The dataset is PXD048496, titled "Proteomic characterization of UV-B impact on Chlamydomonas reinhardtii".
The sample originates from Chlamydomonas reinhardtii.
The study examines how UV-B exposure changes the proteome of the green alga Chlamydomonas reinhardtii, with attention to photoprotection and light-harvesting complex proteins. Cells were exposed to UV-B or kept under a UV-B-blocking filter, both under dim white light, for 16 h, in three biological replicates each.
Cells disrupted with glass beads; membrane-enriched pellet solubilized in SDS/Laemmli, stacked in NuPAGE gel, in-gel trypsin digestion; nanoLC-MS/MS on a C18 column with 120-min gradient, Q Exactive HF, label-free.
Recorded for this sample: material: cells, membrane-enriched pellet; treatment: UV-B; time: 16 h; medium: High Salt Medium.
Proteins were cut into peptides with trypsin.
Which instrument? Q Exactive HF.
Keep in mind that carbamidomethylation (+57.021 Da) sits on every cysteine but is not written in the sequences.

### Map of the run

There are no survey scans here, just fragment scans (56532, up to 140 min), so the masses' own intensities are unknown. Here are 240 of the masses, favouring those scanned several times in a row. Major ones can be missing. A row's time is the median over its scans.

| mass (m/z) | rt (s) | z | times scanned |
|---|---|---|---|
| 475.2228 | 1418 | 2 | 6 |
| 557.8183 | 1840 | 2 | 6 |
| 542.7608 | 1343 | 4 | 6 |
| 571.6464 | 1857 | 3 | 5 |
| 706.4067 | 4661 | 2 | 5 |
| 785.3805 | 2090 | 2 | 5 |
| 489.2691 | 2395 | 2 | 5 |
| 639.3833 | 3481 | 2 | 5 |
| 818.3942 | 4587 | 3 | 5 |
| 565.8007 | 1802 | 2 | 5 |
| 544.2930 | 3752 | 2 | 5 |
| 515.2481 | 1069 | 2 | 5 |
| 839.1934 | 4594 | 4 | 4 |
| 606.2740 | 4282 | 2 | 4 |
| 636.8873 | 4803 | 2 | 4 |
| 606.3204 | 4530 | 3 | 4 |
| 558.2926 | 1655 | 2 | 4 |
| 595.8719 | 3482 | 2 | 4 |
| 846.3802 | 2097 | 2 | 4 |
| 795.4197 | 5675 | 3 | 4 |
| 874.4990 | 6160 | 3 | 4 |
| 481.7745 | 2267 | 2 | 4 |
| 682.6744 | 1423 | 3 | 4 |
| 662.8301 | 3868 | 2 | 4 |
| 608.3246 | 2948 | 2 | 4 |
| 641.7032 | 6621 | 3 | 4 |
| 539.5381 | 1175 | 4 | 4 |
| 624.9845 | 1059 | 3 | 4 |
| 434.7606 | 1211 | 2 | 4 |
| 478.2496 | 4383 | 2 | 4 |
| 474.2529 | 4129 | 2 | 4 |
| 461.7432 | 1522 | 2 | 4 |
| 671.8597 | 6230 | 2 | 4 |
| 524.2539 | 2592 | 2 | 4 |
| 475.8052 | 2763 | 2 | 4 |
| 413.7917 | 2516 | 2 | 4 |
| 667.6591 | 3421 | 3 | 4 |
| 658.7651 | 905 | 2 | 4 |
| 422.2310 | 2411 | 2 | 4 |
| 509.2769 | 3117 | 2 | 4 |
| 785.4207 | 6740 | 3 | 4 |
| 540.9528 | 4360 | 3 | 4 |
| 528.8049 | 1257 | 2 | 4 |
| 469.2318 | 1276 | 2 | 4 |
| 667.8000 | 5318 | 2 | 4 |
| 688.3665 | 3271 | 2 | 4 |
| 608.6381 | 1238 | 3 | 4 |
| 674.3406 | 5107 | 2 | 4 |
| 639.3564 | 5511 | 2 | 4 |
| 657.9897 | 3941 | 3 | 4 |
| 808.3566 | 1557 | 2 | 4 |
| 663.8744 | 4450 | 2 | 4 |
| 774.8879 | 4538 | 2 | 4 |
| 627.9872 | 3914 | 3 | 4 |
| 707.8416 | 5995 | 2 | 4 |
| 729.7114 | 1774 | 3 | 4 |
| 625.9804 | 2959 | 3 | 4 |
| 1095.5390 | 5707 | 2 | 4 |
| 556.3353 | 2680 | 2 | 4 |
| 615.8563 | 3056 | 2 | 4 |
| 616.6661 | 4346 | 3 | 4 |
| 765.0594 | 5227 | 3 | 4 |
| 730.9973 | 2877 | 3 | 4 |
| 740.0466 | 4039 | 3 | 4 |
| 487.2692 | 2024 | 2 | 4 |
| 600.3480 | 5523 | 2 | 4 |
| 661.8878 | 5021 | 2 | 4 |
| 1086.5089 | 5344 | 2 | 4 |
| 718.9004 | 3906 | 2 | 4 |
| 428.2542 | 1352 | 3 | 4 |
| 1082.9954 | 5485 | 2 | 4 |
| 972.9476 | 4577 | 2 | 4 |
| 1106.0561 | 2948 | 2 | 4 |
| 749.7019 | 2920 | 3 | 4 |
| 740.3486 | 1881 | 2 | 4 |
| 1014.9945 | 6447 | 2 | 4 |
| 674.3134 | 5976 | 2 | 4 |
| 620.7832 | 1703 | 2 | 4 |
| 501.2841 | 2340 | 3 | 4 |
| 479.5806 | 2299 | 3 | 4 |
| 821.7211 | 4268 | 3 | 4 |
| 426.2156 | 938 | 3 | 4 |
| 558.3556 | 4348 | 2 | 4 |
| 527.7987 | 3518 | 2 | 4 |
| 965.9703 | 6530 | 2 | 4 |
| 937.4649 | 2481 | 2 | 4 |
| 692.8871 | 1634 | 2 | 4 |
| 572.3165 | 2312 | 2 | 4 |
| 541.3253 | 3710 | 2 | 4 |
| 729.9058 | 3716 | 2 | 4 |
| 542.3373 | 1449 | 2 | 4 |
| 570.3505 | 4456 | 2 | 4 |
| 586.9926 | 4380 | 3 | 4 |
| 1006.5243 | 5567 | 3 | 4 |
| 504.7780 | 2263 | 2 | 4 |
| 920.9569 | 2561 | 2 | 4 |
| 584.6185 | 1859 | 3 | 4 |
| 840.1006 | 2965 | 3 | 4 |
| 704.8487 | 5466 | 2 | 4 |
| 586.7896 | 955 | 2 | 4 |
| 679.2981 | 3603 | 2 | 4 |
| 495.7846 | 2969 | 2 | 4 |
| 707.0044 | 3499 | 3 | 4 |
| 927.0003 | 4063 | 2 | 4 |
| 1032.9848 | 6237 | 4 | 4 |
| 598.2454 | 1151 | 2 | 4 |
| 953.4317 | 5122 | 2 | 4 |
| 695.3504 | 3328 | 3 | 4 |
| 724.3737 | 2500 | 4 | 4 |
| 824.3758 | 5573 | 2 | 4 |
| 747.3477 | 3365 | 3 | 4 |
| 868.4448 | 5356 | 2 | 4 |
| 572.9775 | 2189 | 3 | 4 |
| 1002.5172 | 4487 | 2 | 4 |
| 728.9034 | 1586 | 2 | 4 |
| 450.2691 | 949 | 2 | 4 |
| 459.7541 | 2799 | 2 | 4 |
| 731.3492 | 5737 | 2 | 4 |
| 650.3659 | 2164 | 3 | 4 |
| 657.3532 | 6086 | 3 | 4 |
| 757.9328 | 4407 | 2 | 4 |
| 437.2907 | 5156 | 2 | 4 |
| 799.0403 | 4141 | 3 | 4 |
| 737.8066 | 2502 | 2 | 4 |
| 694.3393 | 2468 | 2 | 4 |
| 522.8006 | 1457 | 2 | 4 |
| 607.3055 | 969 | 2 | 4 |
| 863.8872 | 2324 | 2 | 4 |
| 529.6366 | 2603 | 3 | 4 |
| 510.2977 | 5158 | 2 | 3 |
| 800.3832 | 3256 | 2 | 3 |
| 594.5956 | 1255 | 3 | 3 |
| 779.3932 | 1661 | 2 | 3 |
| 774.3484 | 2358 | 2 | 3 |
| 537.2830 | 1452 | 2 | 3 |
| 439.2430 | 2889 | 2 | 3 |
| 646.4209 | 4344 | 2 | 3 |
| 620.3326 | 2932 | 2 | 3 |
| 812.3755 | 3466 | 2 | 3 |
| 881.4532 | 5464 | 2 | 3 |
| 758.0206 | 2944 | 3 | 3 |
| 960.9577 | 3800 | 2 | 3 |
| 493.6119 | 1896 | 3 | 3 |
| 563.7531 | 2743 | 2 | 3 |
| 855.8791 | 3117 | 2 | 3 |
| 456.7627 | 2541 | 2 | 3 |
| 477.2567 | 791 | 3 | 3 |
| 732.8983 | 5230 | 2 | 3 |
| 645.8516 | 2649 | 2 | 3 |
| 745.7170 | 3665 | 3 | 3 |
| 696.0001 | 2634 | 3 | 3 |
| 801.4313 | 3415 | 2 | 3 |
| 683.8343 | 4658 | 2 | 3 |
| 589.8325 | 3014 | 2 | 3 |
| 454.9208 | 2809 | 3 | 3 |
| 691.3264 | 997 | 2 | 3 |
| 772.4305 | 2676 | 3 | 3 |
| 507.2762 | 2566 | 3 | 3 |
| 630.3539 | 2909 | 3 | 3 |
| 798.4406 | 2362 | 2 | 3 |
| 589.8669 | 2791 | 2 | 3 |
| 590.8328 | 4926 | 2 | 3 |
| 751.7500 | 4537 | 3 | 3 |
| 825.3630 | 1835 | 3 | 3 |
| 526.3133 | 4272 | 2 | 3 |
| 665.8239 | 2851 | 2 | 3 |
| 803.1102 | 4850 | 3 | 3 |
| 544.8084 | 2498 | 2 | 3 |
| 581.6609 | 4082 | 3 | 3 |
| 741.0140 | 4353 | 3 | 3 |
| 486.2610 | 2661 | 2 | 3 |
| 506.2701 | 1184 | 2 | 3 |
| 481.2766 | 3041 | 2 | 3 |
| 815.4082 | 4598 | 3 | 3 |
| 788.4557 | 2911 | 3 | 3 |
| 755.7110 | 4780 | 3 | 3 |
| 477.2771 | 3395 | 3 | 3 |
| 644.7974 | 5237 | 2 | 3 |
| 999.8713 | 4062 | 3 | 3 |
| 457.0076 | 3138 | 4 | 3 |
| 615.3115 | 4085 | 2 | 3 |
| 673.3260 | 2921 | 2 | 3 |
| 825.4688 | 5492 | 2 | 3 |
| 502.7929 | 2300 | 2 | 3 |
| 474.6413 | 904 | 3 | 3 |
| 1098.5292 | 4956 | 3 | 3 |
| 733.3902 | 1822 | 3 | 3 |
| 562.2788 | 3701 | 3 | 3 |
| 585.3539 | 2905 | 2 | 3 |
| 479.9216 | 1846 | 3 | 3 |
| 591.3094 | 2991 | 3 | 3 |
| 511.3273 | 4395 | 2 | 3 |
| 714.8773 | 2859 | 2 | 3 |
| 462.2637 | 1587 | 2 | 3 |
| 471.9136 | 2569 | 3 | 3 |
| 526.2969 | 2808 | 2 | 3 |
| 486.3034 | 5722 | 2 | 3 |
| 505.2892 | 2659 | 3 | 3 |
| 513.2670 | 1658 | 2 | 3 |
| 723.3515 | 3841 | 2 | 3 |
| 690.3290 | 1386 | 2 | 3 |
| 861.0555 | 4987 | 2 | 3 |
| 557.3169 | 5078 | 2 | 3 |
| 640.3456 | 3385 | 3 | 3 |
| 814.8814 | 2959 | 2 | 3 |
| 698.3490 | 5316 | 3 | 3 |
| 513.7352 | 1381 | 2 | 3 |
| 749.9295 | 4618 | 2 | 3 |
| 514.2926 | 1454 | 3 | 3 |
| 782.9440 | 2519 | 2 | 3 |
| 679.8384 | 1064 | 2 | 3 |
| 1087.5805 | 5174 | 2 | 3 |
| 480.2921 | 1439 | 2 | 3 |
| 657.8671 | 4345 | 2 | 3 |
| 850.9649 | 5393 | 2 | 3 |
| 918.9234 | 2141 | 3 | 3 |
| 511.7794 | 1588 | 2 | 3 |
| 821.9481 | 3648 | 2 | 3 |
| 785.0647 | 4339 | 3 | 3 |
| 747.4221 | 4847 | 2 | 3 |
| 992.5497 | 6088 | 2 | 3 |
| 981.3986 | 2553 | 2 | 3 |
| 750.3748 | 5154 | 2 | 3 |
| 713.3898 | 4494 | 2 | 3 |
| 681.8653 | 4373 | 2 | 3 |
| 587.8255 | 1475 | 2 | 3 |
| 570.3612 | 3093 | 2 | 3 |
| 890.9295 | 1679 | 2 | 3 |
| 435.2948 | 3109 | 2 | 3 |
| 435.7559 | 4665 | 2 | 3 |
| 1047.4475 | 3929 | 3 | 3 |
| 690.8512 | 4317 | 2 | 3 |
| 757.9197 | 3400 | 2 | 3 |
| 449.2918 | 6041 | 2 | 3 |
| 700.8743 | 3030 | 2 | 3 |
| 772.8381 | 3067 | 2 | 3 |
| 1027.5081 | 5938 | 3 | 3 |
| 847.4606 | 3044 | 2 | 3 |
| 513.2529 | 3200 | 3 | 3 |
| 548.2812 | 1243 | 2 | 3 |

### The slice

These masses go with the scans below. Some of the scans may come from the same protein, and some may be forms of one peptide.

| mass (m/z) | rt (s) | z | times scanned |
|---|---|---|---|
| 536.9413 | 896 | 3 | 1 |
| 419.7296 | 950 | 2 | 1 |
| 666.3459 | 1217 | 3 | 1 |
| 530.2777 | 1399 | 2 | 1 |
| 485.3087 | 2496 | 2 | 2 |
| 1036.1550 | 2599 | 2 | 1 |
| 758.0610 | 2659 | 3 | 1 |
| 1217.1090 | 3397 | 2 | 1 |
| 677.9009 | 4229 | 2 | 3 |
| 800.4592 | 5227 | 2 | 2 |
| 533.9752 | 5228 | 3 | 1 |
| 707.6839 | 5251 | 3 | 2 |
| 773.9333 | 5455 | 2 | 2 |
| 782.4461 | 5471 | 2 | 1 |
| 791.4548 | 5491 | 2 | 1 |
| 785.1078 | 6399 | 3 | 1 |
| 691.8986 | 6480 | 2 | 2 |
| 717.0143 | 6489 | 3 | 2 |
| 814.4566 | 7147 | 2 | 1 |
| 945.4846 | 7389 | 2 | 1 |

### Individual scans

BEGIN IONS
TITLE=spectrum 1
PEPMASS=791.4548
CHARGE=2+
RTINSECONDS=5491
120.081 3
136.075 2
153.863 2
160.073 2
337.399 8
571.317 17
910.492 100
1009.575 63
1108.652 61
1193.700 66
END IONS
Peak labels: 910.492: y8, 1009.575: y9, 1108.652: y10, 120.081: imm(F)
Top candidate: VLNFVVPD(-h2o)SLLVER
Confidence: 25%
Also possible: VLNFVVPDS(-h2o)LLVER - 5%; VLNFVVPDSLLVE(-h2o)R - 5%
Positional isomers that this scan does not fully resolve.

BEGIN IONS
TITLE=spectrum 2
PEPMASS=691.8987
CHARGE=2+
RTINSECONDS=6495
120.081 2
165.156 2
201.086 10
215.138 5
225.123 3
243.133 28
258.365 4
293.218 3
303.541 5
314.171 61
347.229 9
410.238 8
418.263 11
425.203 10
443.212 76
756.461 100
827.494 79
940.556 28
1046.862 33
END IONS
Peak labels: 347.229: y3, 418.263: y4, 756.461: y8, 827.494: y9, 243.133: b2, 314.171: b3, 443.212: b4, 225.123: b2-H2O, 425.203: b4-H2O, 215.138: a2, 201.086: AE internal
Top candidate: (fo)-TLAELAGPLAASLK
Confidence: 90%

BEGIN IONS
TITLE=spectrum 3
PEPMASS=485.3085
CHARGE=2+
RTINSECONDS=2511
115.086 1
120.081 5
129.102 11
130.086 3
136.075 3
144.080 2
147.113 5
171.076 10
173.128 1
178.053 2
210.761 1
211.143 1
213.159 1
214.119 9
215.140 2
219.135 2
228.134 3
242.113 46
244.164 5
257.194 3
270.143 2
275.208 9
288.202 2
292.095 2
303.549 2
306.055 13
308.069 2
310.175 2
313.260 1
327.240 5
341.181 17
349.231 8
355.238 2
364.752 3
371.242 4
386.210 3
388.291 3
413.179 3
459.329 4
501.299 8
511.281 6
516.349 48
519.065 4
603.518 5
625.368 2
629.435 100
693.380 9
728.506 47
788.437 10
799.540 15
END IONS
Peak labels: 147.113: y1, 275.208: y2, 388.291: y3, 459.329: y4, 516.349: y5, 629.435: y6, 728.506: y7, 364.752: y7 2+, 799.540: y8, 171.076: b2, 242.113: b3, 341.181: b4, 129.102: y1-H2O, 130.086: y1-NH3, 214.119: a3, 213.159: VL internal
Top candidate: (fo)-AAAVLGAIKK
Confidence: 90%

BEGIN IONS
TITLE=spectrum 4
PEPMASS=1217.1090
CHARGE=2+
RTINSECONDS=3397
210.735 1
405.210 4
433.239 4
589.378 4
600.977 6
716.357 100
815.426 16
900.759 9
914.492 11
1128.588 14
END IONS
Peak labels: 433.239: y4, 716.357: y7, 815.426: y8, 914.492: y9, 1128.588: y11, 405.210: b4
Top candidate: VASFVSSGPDGSTLDVVVPADANTK
Confidence: 90%

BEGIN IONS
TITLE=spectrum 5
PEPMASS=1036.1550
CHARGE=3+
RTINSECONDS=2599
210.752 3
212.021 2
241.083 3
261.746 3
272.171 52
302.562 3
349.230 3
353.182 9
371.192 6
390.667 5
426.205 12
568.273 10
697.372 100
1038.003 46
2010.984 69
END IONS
Peak labels: 272.171: y2, 697.372: y6, 1038.003: y20 2+, 371.192: b3, 353.182: b3-H2O
Top candidate: ELQEETSVDPASVSM(ox)TQVGAFADPGRDPR at M+1
Confidence: 60%

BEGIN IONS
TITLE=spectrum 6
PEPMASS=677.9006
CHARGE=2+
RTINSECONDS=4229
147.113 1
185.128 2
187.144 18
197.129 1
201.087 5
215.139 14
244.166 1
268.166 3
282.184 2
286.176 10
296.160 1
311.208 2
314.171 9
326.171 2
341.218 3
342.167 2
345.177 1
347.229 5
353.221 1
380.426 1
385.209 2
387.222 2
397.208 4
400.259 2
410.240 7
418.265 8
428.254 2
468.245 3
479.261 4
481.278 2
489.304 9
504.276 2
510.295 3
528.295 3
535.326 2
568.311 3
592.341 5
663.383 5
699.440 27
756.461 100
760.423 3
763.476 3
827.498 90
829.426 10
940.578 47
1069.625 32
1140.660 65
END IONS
Relative to scan 2, the neutral mass is about 28.00 Da lighter. Recurring here: scan 2's y3, y4, y8 and y9. Shifted by that mass: that scan's b2 to 215.139, b3 to 286.176.
Peak labels: 147.113: y1, 347.229: y3, 418.265: y4, 489.304: y5, 699.440: y7, 756.461: y8, 827.498: y9, 940.578: y10, 1069.625: y11, 1140.660: y12, 215.139: b2, 286.176: b3, 400.259: y4-H2O, 341.218: y7-H2O 2+, 197.129: b2-H2O, 268.166: b3-H2O, 397.208: b4-H2O, 510.295: b5-H2O, 187.144: a2, 185.128: LA internal, 201.087: AE internal, 282.184: PLA internal, 296.160: LAE-H2O internal, 314.171: LAE internal, 353.221: PLAA internal, 385.209: AELA internal
Top candidate: TLAELAGPLAASLK
Confidence: 99%

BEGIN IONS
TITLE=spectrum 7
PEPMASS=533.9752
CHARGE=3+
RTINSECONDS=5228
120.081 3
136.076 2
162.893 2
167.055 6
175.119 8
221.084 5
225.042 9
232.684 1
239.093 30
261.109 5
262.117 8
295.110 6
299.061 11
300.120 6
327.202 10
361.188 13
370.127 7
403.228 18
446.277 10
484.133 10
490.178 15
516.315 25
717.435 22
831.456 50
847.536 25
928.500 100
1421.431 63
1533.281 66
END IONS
Peak labels: 175.119: y1, 403.228: y3, 516.315: y4, 831.456: y7, 928.500: y8, 327.202: b3, 300.120: PDS internal, 361.188: NFV internal, 120.081: imm(F)
Top candidate: VLNFVVPDSLLVER
Confidence: 90%

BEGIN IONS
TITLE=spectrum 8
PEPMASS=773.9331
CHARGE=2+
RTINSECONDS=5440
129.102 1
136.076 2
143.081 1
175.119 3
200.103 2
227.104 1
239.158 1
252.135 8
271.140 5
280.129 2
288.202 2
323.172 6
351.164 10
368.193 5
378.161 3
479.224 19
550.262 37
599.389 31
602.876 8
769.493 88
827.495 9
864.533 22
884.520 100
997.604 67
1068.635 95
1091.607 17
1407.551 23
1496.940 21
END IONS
Peak labels: 175.119: y1, 288.202: y2, 599.389: y5, 769.493: y7, 884.520: y8, 997.604: y9, 1068.635: y10, 280.129: b3, 351.164: b4, 479.224: b5, 550.262: b6, 252.135: a3, 323.172: a4, 143.081: AA internal, 200.103: AQ internal, 271.140: AAQ internal, 368.193: PAAQ internal
Top candidate: (pyro)-QPAAQAIDGLPTLLR
Confidence: 99%

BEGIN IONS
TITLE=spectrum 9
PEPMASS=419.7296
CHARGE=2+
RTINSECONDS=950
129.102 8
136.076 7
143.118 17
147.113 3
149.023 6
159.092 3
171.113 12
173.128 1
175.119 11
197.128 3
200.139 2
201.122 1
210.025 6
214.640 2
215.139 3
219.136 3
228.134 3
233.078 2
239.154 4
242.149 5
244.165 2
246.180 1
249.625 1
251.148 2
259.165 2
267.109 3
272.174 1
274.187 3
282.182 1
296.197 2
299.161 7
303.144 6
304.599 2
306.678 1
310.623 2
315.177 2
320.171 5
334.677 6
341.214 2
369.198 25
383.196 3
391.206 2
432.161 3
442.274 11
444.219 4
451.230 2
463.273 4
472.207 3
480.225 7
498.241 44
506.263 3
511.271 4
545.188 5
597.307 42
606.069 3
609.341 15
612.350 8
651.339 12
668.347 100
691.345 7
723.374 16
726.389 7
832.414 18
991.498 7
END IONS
Peak labels: 175.119: y1, 369.198: y3, 498.241: y4, 249.625: y4 2+, 597.307: y5, 299.161: y5 2+, 668.347: y6, 334.677: y6 2+, 171.113: b2, 242.149: b3, 341.214: b4, 480.225: y4-H2O, 143.118: a2, 267.109: EH internal
Top candidate: GLAVEHGR
Confidence: 98%

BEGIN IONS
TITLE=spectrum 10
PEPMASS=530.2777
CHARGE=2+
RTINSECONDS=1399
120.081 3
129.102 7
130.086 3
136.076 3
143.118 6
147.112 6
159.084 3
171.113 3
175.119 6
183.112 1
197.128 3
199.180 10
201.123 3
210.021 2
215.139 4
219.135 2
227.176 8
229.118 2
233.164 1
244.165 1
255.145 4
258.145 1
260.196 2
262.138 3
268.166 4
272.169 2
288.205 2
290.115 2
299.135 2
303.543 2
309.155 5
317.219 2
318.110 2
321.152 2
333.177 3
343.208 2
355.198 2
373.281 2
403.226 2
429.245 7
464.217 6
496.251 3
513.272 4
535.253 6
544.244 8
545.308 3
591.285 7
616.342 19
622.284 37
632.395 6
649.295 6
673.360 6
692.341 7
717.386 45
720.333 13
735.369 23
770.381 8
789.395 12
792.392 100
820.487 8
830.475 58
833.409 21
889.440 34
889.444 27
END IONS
Peak labels: 147.112: y1, 262.138: y2, 333.177: y3, 464.217: y4, 535.253: y5, 622.284: y6, 735.369: y7, 792.392: y8, 889.444: y9, 171.113: b2, 268.166: b3, 129.102: y1-H2O, 130.086: y1-NH3, 143.118: a2, 258.145: GLS internal, 290.115: SAM internal, 318.110: MAD internal, 355.198: PGLS internal
Top candidate: AVPGLSAMADK
Confidence: 99%

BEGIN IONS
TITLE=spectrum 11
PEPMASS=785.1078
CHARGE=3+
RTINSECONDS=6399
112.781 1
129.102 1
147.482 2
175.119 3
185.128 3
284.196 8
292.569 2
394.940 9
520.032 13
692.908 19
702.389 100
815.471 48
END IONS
Peak labels: 175.119: y1, 702.389: y8, 815.471: y9, 185.128: b2, 284.196: b3
Top candidate: LAVLGVEAEALASSGAVLGGSLAAAR
Confidence: 60%

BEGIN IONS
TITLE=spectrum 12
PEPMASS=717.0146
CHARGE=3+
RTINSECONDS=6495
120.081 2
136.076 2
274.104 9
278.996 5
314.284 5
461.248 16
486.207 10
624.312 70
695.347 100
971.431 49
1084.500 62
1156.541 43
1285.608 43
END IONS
Peak labels: 461.248: y5, 624.312: y6, 695.347: y7, 274.104: b3, 971.431: b10, 486.207: b10 2+, 1084.500: b11, 120.081: imm(F), 136.076: imm(Y)
Top candidate: (fo)-SSAAAAFHAELAEAVAYASGAR
Confidence: 25%

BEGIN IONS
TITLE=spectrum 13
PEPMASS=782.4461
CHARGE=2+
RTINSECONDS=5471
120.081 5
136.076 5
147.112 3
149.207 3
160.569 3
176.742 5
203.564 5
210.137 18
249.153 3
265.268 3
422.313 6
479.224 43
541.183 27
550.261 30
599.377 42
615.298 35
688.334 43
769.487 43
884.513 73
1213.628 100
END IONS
Against scan 8, the neutral mass is about 17.03 Da heavier. The peaks in common include that scan's y5, y7 and y8.
Peak labels: 599.377: y5, 769.487: y7, 884.513: y8, 479.224: b5-NH3, 550.261: b6-NH3
Top candidate: QPAAQAIDGLPTLLR
Confidence: 60%

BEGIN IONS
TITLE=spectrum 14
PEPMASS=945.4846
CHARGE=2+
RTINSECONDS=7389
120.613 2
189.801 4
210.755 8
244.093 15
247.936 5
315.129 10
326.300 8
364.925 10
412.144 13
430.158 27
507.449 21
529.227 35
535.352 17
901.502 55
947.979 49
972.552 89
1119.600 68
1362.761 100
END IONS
Peak labels: 901.502: y9, 972.552: y10, 1119.600: y11, 244.093: b3, 315.129: b4, 430.158: b5, 529.227: b6, 412.144: b5-H2O
Top candidate: (fo)-SGAADVELFAAVTELAAAR
Confidence: 35%

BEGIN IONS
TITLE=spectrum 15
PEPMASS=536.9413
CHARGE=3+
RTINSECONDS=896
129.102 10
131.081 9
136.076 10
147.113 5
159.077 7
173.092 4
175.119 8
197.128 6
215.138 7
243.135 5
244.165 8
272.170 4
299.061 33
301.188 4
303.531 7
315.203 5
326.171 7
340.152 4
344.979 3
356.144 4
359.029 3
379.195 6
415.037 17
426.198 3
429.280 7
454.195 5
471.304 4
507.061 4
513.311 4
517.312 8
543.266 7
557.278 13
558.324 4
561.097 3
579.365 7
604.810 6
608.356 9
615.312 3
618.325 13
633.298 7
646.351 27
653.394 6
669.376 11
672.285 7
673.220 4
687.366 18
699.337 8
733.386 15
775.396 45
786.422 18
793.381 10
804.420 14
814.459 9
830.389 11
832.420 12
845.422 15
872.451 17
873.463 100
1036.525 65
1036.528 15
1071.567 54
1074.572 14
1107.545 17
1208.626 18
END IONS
Peak labels: 147.113: y1, 244.165: y2, 301.188: y3, 429.280: y4, 558.324: y5, 687.366: y6, 786.422: y7, 873.463: y8, 1036.528: y9, 1208.626: y11, 604.810: y11 2+, 159.077: b2, 129.102: y1-H2O, 131.081: a2, 136.076: imm(Y)
Top candidate: SAEITAYSVEEKGPK
Confidence: 99%

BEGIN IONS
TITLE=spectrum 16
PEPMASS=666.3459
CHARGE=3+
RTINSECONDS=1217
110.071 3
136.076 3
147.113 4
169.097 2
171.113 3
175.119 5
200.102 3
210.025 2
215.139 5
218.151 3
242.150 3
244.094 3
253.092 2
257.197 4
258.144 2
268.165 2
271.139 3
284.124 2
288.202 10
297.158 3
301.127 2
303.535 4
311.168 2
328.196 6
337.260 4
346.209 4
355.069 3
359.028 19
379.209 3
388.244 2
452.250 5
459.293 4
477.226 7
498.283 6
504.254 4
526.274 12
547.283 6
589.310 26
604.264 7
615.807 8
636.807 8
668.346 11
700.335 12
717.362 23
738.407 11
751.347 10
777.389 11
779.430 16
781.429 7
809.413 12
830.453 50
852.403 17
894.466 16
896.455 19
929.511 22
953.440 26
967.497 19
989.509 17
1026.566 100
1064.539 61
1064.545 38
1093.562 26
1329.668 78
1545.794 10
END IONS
Peak labels: 147.113: y1, 218.151: y2, 452.250: y4, 589.310: y5, 717.362: y6, 830.453: y7, 929.511: y8, 1026.566: y9, 171.113: b2, 242.150: b3, 526.274: b5, 1545.794: b14, 700.335: y6-NH3, 751.347: b7-H2O, 852.403: b8-H2O, 953.440: b9-H2O, 477.226: b9-H2O 2+, 498.283: a5, 244.094: DQ internal, 253.092: HD internal, 301.127: HY internal, 379.209: IQH internal, 110.071: imm(H), 136.076: imm(Y)
Top candidate: LGAFHDQTTPVIQHYAAK
Confidence: 99%

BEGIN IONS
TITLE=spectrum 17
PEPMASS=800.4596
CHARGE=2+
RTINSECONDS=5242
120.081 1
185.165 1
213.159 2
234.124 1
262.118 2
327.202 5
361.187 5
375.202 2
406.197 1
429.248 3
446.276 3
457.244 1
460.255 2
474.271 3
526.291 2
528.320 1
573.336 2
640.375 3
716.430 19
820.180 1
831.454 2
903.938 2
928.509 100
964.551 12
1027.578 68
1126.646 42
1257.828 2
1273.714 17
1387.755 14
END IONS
The same neutral mass as scan 7, at another charge and at about the same time. The peaks in common include that scan's b3, y7 and y8.
Peak labels: 716.430: y6, 831.454: y7, 928.509: y8, 1027.578: y9, 1126.646: y10, 1273.714: y11, 1387.755: y12, 213.159: b2, 327.202: b3, 474.271: b4, 573.336: b5, 457.244: b4-NH3, 185.165: a2, 446.276: a4, 234.124: NF-CO internal, 262.118: NF internal, 361.187: NFV internal, 375.202: LNF internal, 460.255: NFVV internal, 120.081: imm(F)
Top candidate: VLNFVVPDSLLVER
Confidence: 99%

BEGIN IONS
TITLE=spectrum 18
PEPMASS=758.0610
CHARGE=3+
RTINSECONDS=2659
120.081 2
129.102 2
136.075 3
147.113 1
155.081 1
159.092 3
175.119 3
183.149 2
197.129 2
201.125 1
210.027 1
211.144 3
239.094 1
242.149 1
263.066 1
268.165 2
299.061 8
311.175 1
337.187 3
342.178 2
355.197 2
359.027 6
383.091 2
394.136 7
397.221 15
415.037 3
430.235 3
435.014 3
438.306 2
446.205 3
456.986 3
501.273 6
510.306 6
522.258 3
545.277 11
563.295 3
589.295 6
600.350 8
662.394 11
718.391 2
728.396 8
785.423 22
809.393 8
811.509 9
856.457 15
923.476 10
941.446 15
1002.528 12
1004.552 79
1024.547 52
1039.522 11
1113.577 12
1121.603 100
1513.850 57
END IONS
Peak labels: 175.119: y1, 430.235: y4, 501.273: y5, 600.350: y6, 728.396: y8, 785.423: y9, 856.457: y10, 1024.547: y12, 1121.603: y13, 342.178: y3-NH3, 311.175: b4-H2O, 545.277: b6-H2O, 155.081: PG internal, 242.149: AVA internal, 268.165: PGL internal, 337.187: APPA internal, 355.197: PGLS internal, 589.295: PGLSYA internal, 136.075: imm(Y)
Top candidate: AGTVYAPGLSYAPPAAGGAVAAPSR
Confidence: 90%

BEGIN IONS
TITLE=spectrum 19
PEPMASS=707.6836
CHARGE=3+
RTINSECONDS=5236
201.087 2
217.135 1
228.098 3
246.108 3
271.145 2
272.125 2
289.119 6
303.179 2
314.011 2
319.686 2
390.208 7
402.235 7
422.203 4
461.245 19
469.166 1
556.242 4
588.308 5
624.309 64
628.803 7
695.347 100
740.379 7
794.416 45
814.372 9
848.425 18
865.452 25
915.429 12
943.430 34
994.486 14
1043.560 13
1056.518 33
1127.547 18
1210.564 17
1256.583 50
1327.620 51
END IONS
Peak labels: 303.179: y3, 390.208: y4, 461.245: y5, 624.309: y6, 695.347: y7, 794.416: y8, 865.452: y9, 994.486: y10, 246.108: b3, 814.372: b9, 943.430: b10, 1056.518: b11, 1127.547: b12, 1256.583: b13, 628.803: b13 2+, 1327.620: b14, 848.425: y9-NH3, 228.098: b3-H2O, 740.379: b16-H2O 2+, 915.429: a10, 201.087: AE internal, 272.125: AEA internal
Top candidate: SSAAAAFHAELAEAVAYASGAR
Confidence: 99%

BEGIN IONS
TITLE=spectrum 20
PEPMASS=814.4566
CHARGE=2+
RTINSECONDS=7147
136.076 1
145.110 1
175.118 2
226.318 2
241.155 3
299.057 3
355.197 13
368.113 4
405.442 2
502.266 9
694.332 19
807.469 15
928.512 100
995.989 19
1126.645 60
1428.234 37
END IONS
Peak labels: 175.118: y1, 928.512: y8, 1126.645: y10, 241.155: b2, 355.197: b3, 502.266: b4
Top candidate: (fo)-VLNFVVPDSLLVER
Confidence: 40%

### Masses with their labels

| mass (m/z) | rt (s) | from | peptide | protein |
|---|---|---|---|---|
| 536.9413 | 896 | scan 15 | SAEITAYSVEEKGPK | ppa1 |
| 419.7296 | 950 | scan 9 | GLAVEHGR | Uncharacterized protein (A8J4Z4) |
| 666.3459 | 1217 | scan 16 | LGAFHDQTTPVIQHYAAK | adenylate kinase (A0A2K3D5Q3) |
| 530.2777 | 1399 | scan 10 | AVPGLSAMADK | Uncharacterized protein (A8J4Z4) |
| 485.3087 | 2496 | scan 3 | (fo)-AAAVLGAIKK | Uncharacterized protein (A8J4Z4) |
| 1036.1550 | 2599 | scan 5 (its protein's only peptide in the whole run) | ELQEETSVDPASVSM(ox)TQVGAFADPGRDPR at M+1 (uncertain) | Uncharacterized protein (A8IRT8), if the peptide is right (rests on one peptide) |
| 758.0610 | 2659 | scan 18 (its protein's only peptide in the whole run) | AGTVYAPGLSYAPPAAGGAVAAPSR | Chloroplast Flu-like protein long form (Q64FN8) (rests on one peptide) |
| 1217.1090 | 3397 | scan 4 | VASFVSSGPDGSTLDVVVPADANTK | Uncharacterized protein (A8J4Z4) |
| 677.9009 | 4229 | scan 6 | TLAELAGPLAASLK | Uncharacterized protein (A8J4Z4) |
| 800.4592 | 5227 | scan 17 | VLNFVVPDSLLVER | adenylate kinase (A0A2K3D5Q3) |
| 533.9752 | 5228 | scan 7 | VLNFVVPDSLLVER | adenylate kinase (A0A2K3D5Q3) |
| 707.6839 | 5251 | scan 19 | SSAAAAFHAELAEAVAYASGAR | Uncharacterized protein (A8J4Z4) |
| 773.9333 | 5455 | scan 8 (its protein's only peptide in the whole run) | (pyro)-QPAAQAIDGLPTLLR | Uncharacterized protein (A8IRT8) (rests on one peptide) |
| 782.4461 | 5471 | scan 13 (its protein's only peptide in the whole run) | QPAAQAIDGLPTLLR (uncertain) | Uncharacterized protein (A8IRT8), if the peptide is right (rests on one peptide) |
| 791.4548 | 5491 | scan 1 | VLNFVVPD(-h2o)SLLVER (only a guess) | adenylate kinase (A0A2K3D5Q3), if the peptide is right |
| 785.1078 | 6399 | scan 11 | LAVLGVEAEALASSGAVLGGSLAAAR (uncertain) | Uncharacterized protein (A8J4Z4), if the peptide is right |
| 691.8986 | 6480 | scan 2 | (fo)-TLAELAGPLAASLK | Uncharacterized protein (A8J4Z4) |
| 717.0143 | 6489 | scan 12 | (fo)-SSAAAAFHAELAEAVAYASGAR (only a guess) | Uncharacterized protein (A8J4Z4), if the peptide is right |
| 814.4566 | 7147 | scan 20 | (fo)-VLNFVVPDSLLVER (only a guess) | adenylate kinase (A0A2K3D5Q3), if the peptide is right |
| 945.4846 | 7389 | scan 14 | (fo)-SGAADVELFAAVTELAAAR (only a guess) | Uncharacterized protein (A8J4Z4), if the peptide is right |

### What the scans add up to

- Scans 2, 3, 4, 6, 9, 10 and 19: 6 peptides of Uncharacterized protein (CHLRE_09g415550v5, A8J4Z4). These scans cover residues 117-130, 351-358, 362-383, 392-416 and 469-489 of its 494 residues. Scans 11, 12 and 14 may belong here too.
- Scans 7, 16 and 17: 2 peptides of adenylate kinase (CHLRE_12g557600v5, A0A2K3D5Q3). These scans cover residues 138-151 and 200-217 of its 240 residues. Scans 1 and 20 may belong here too.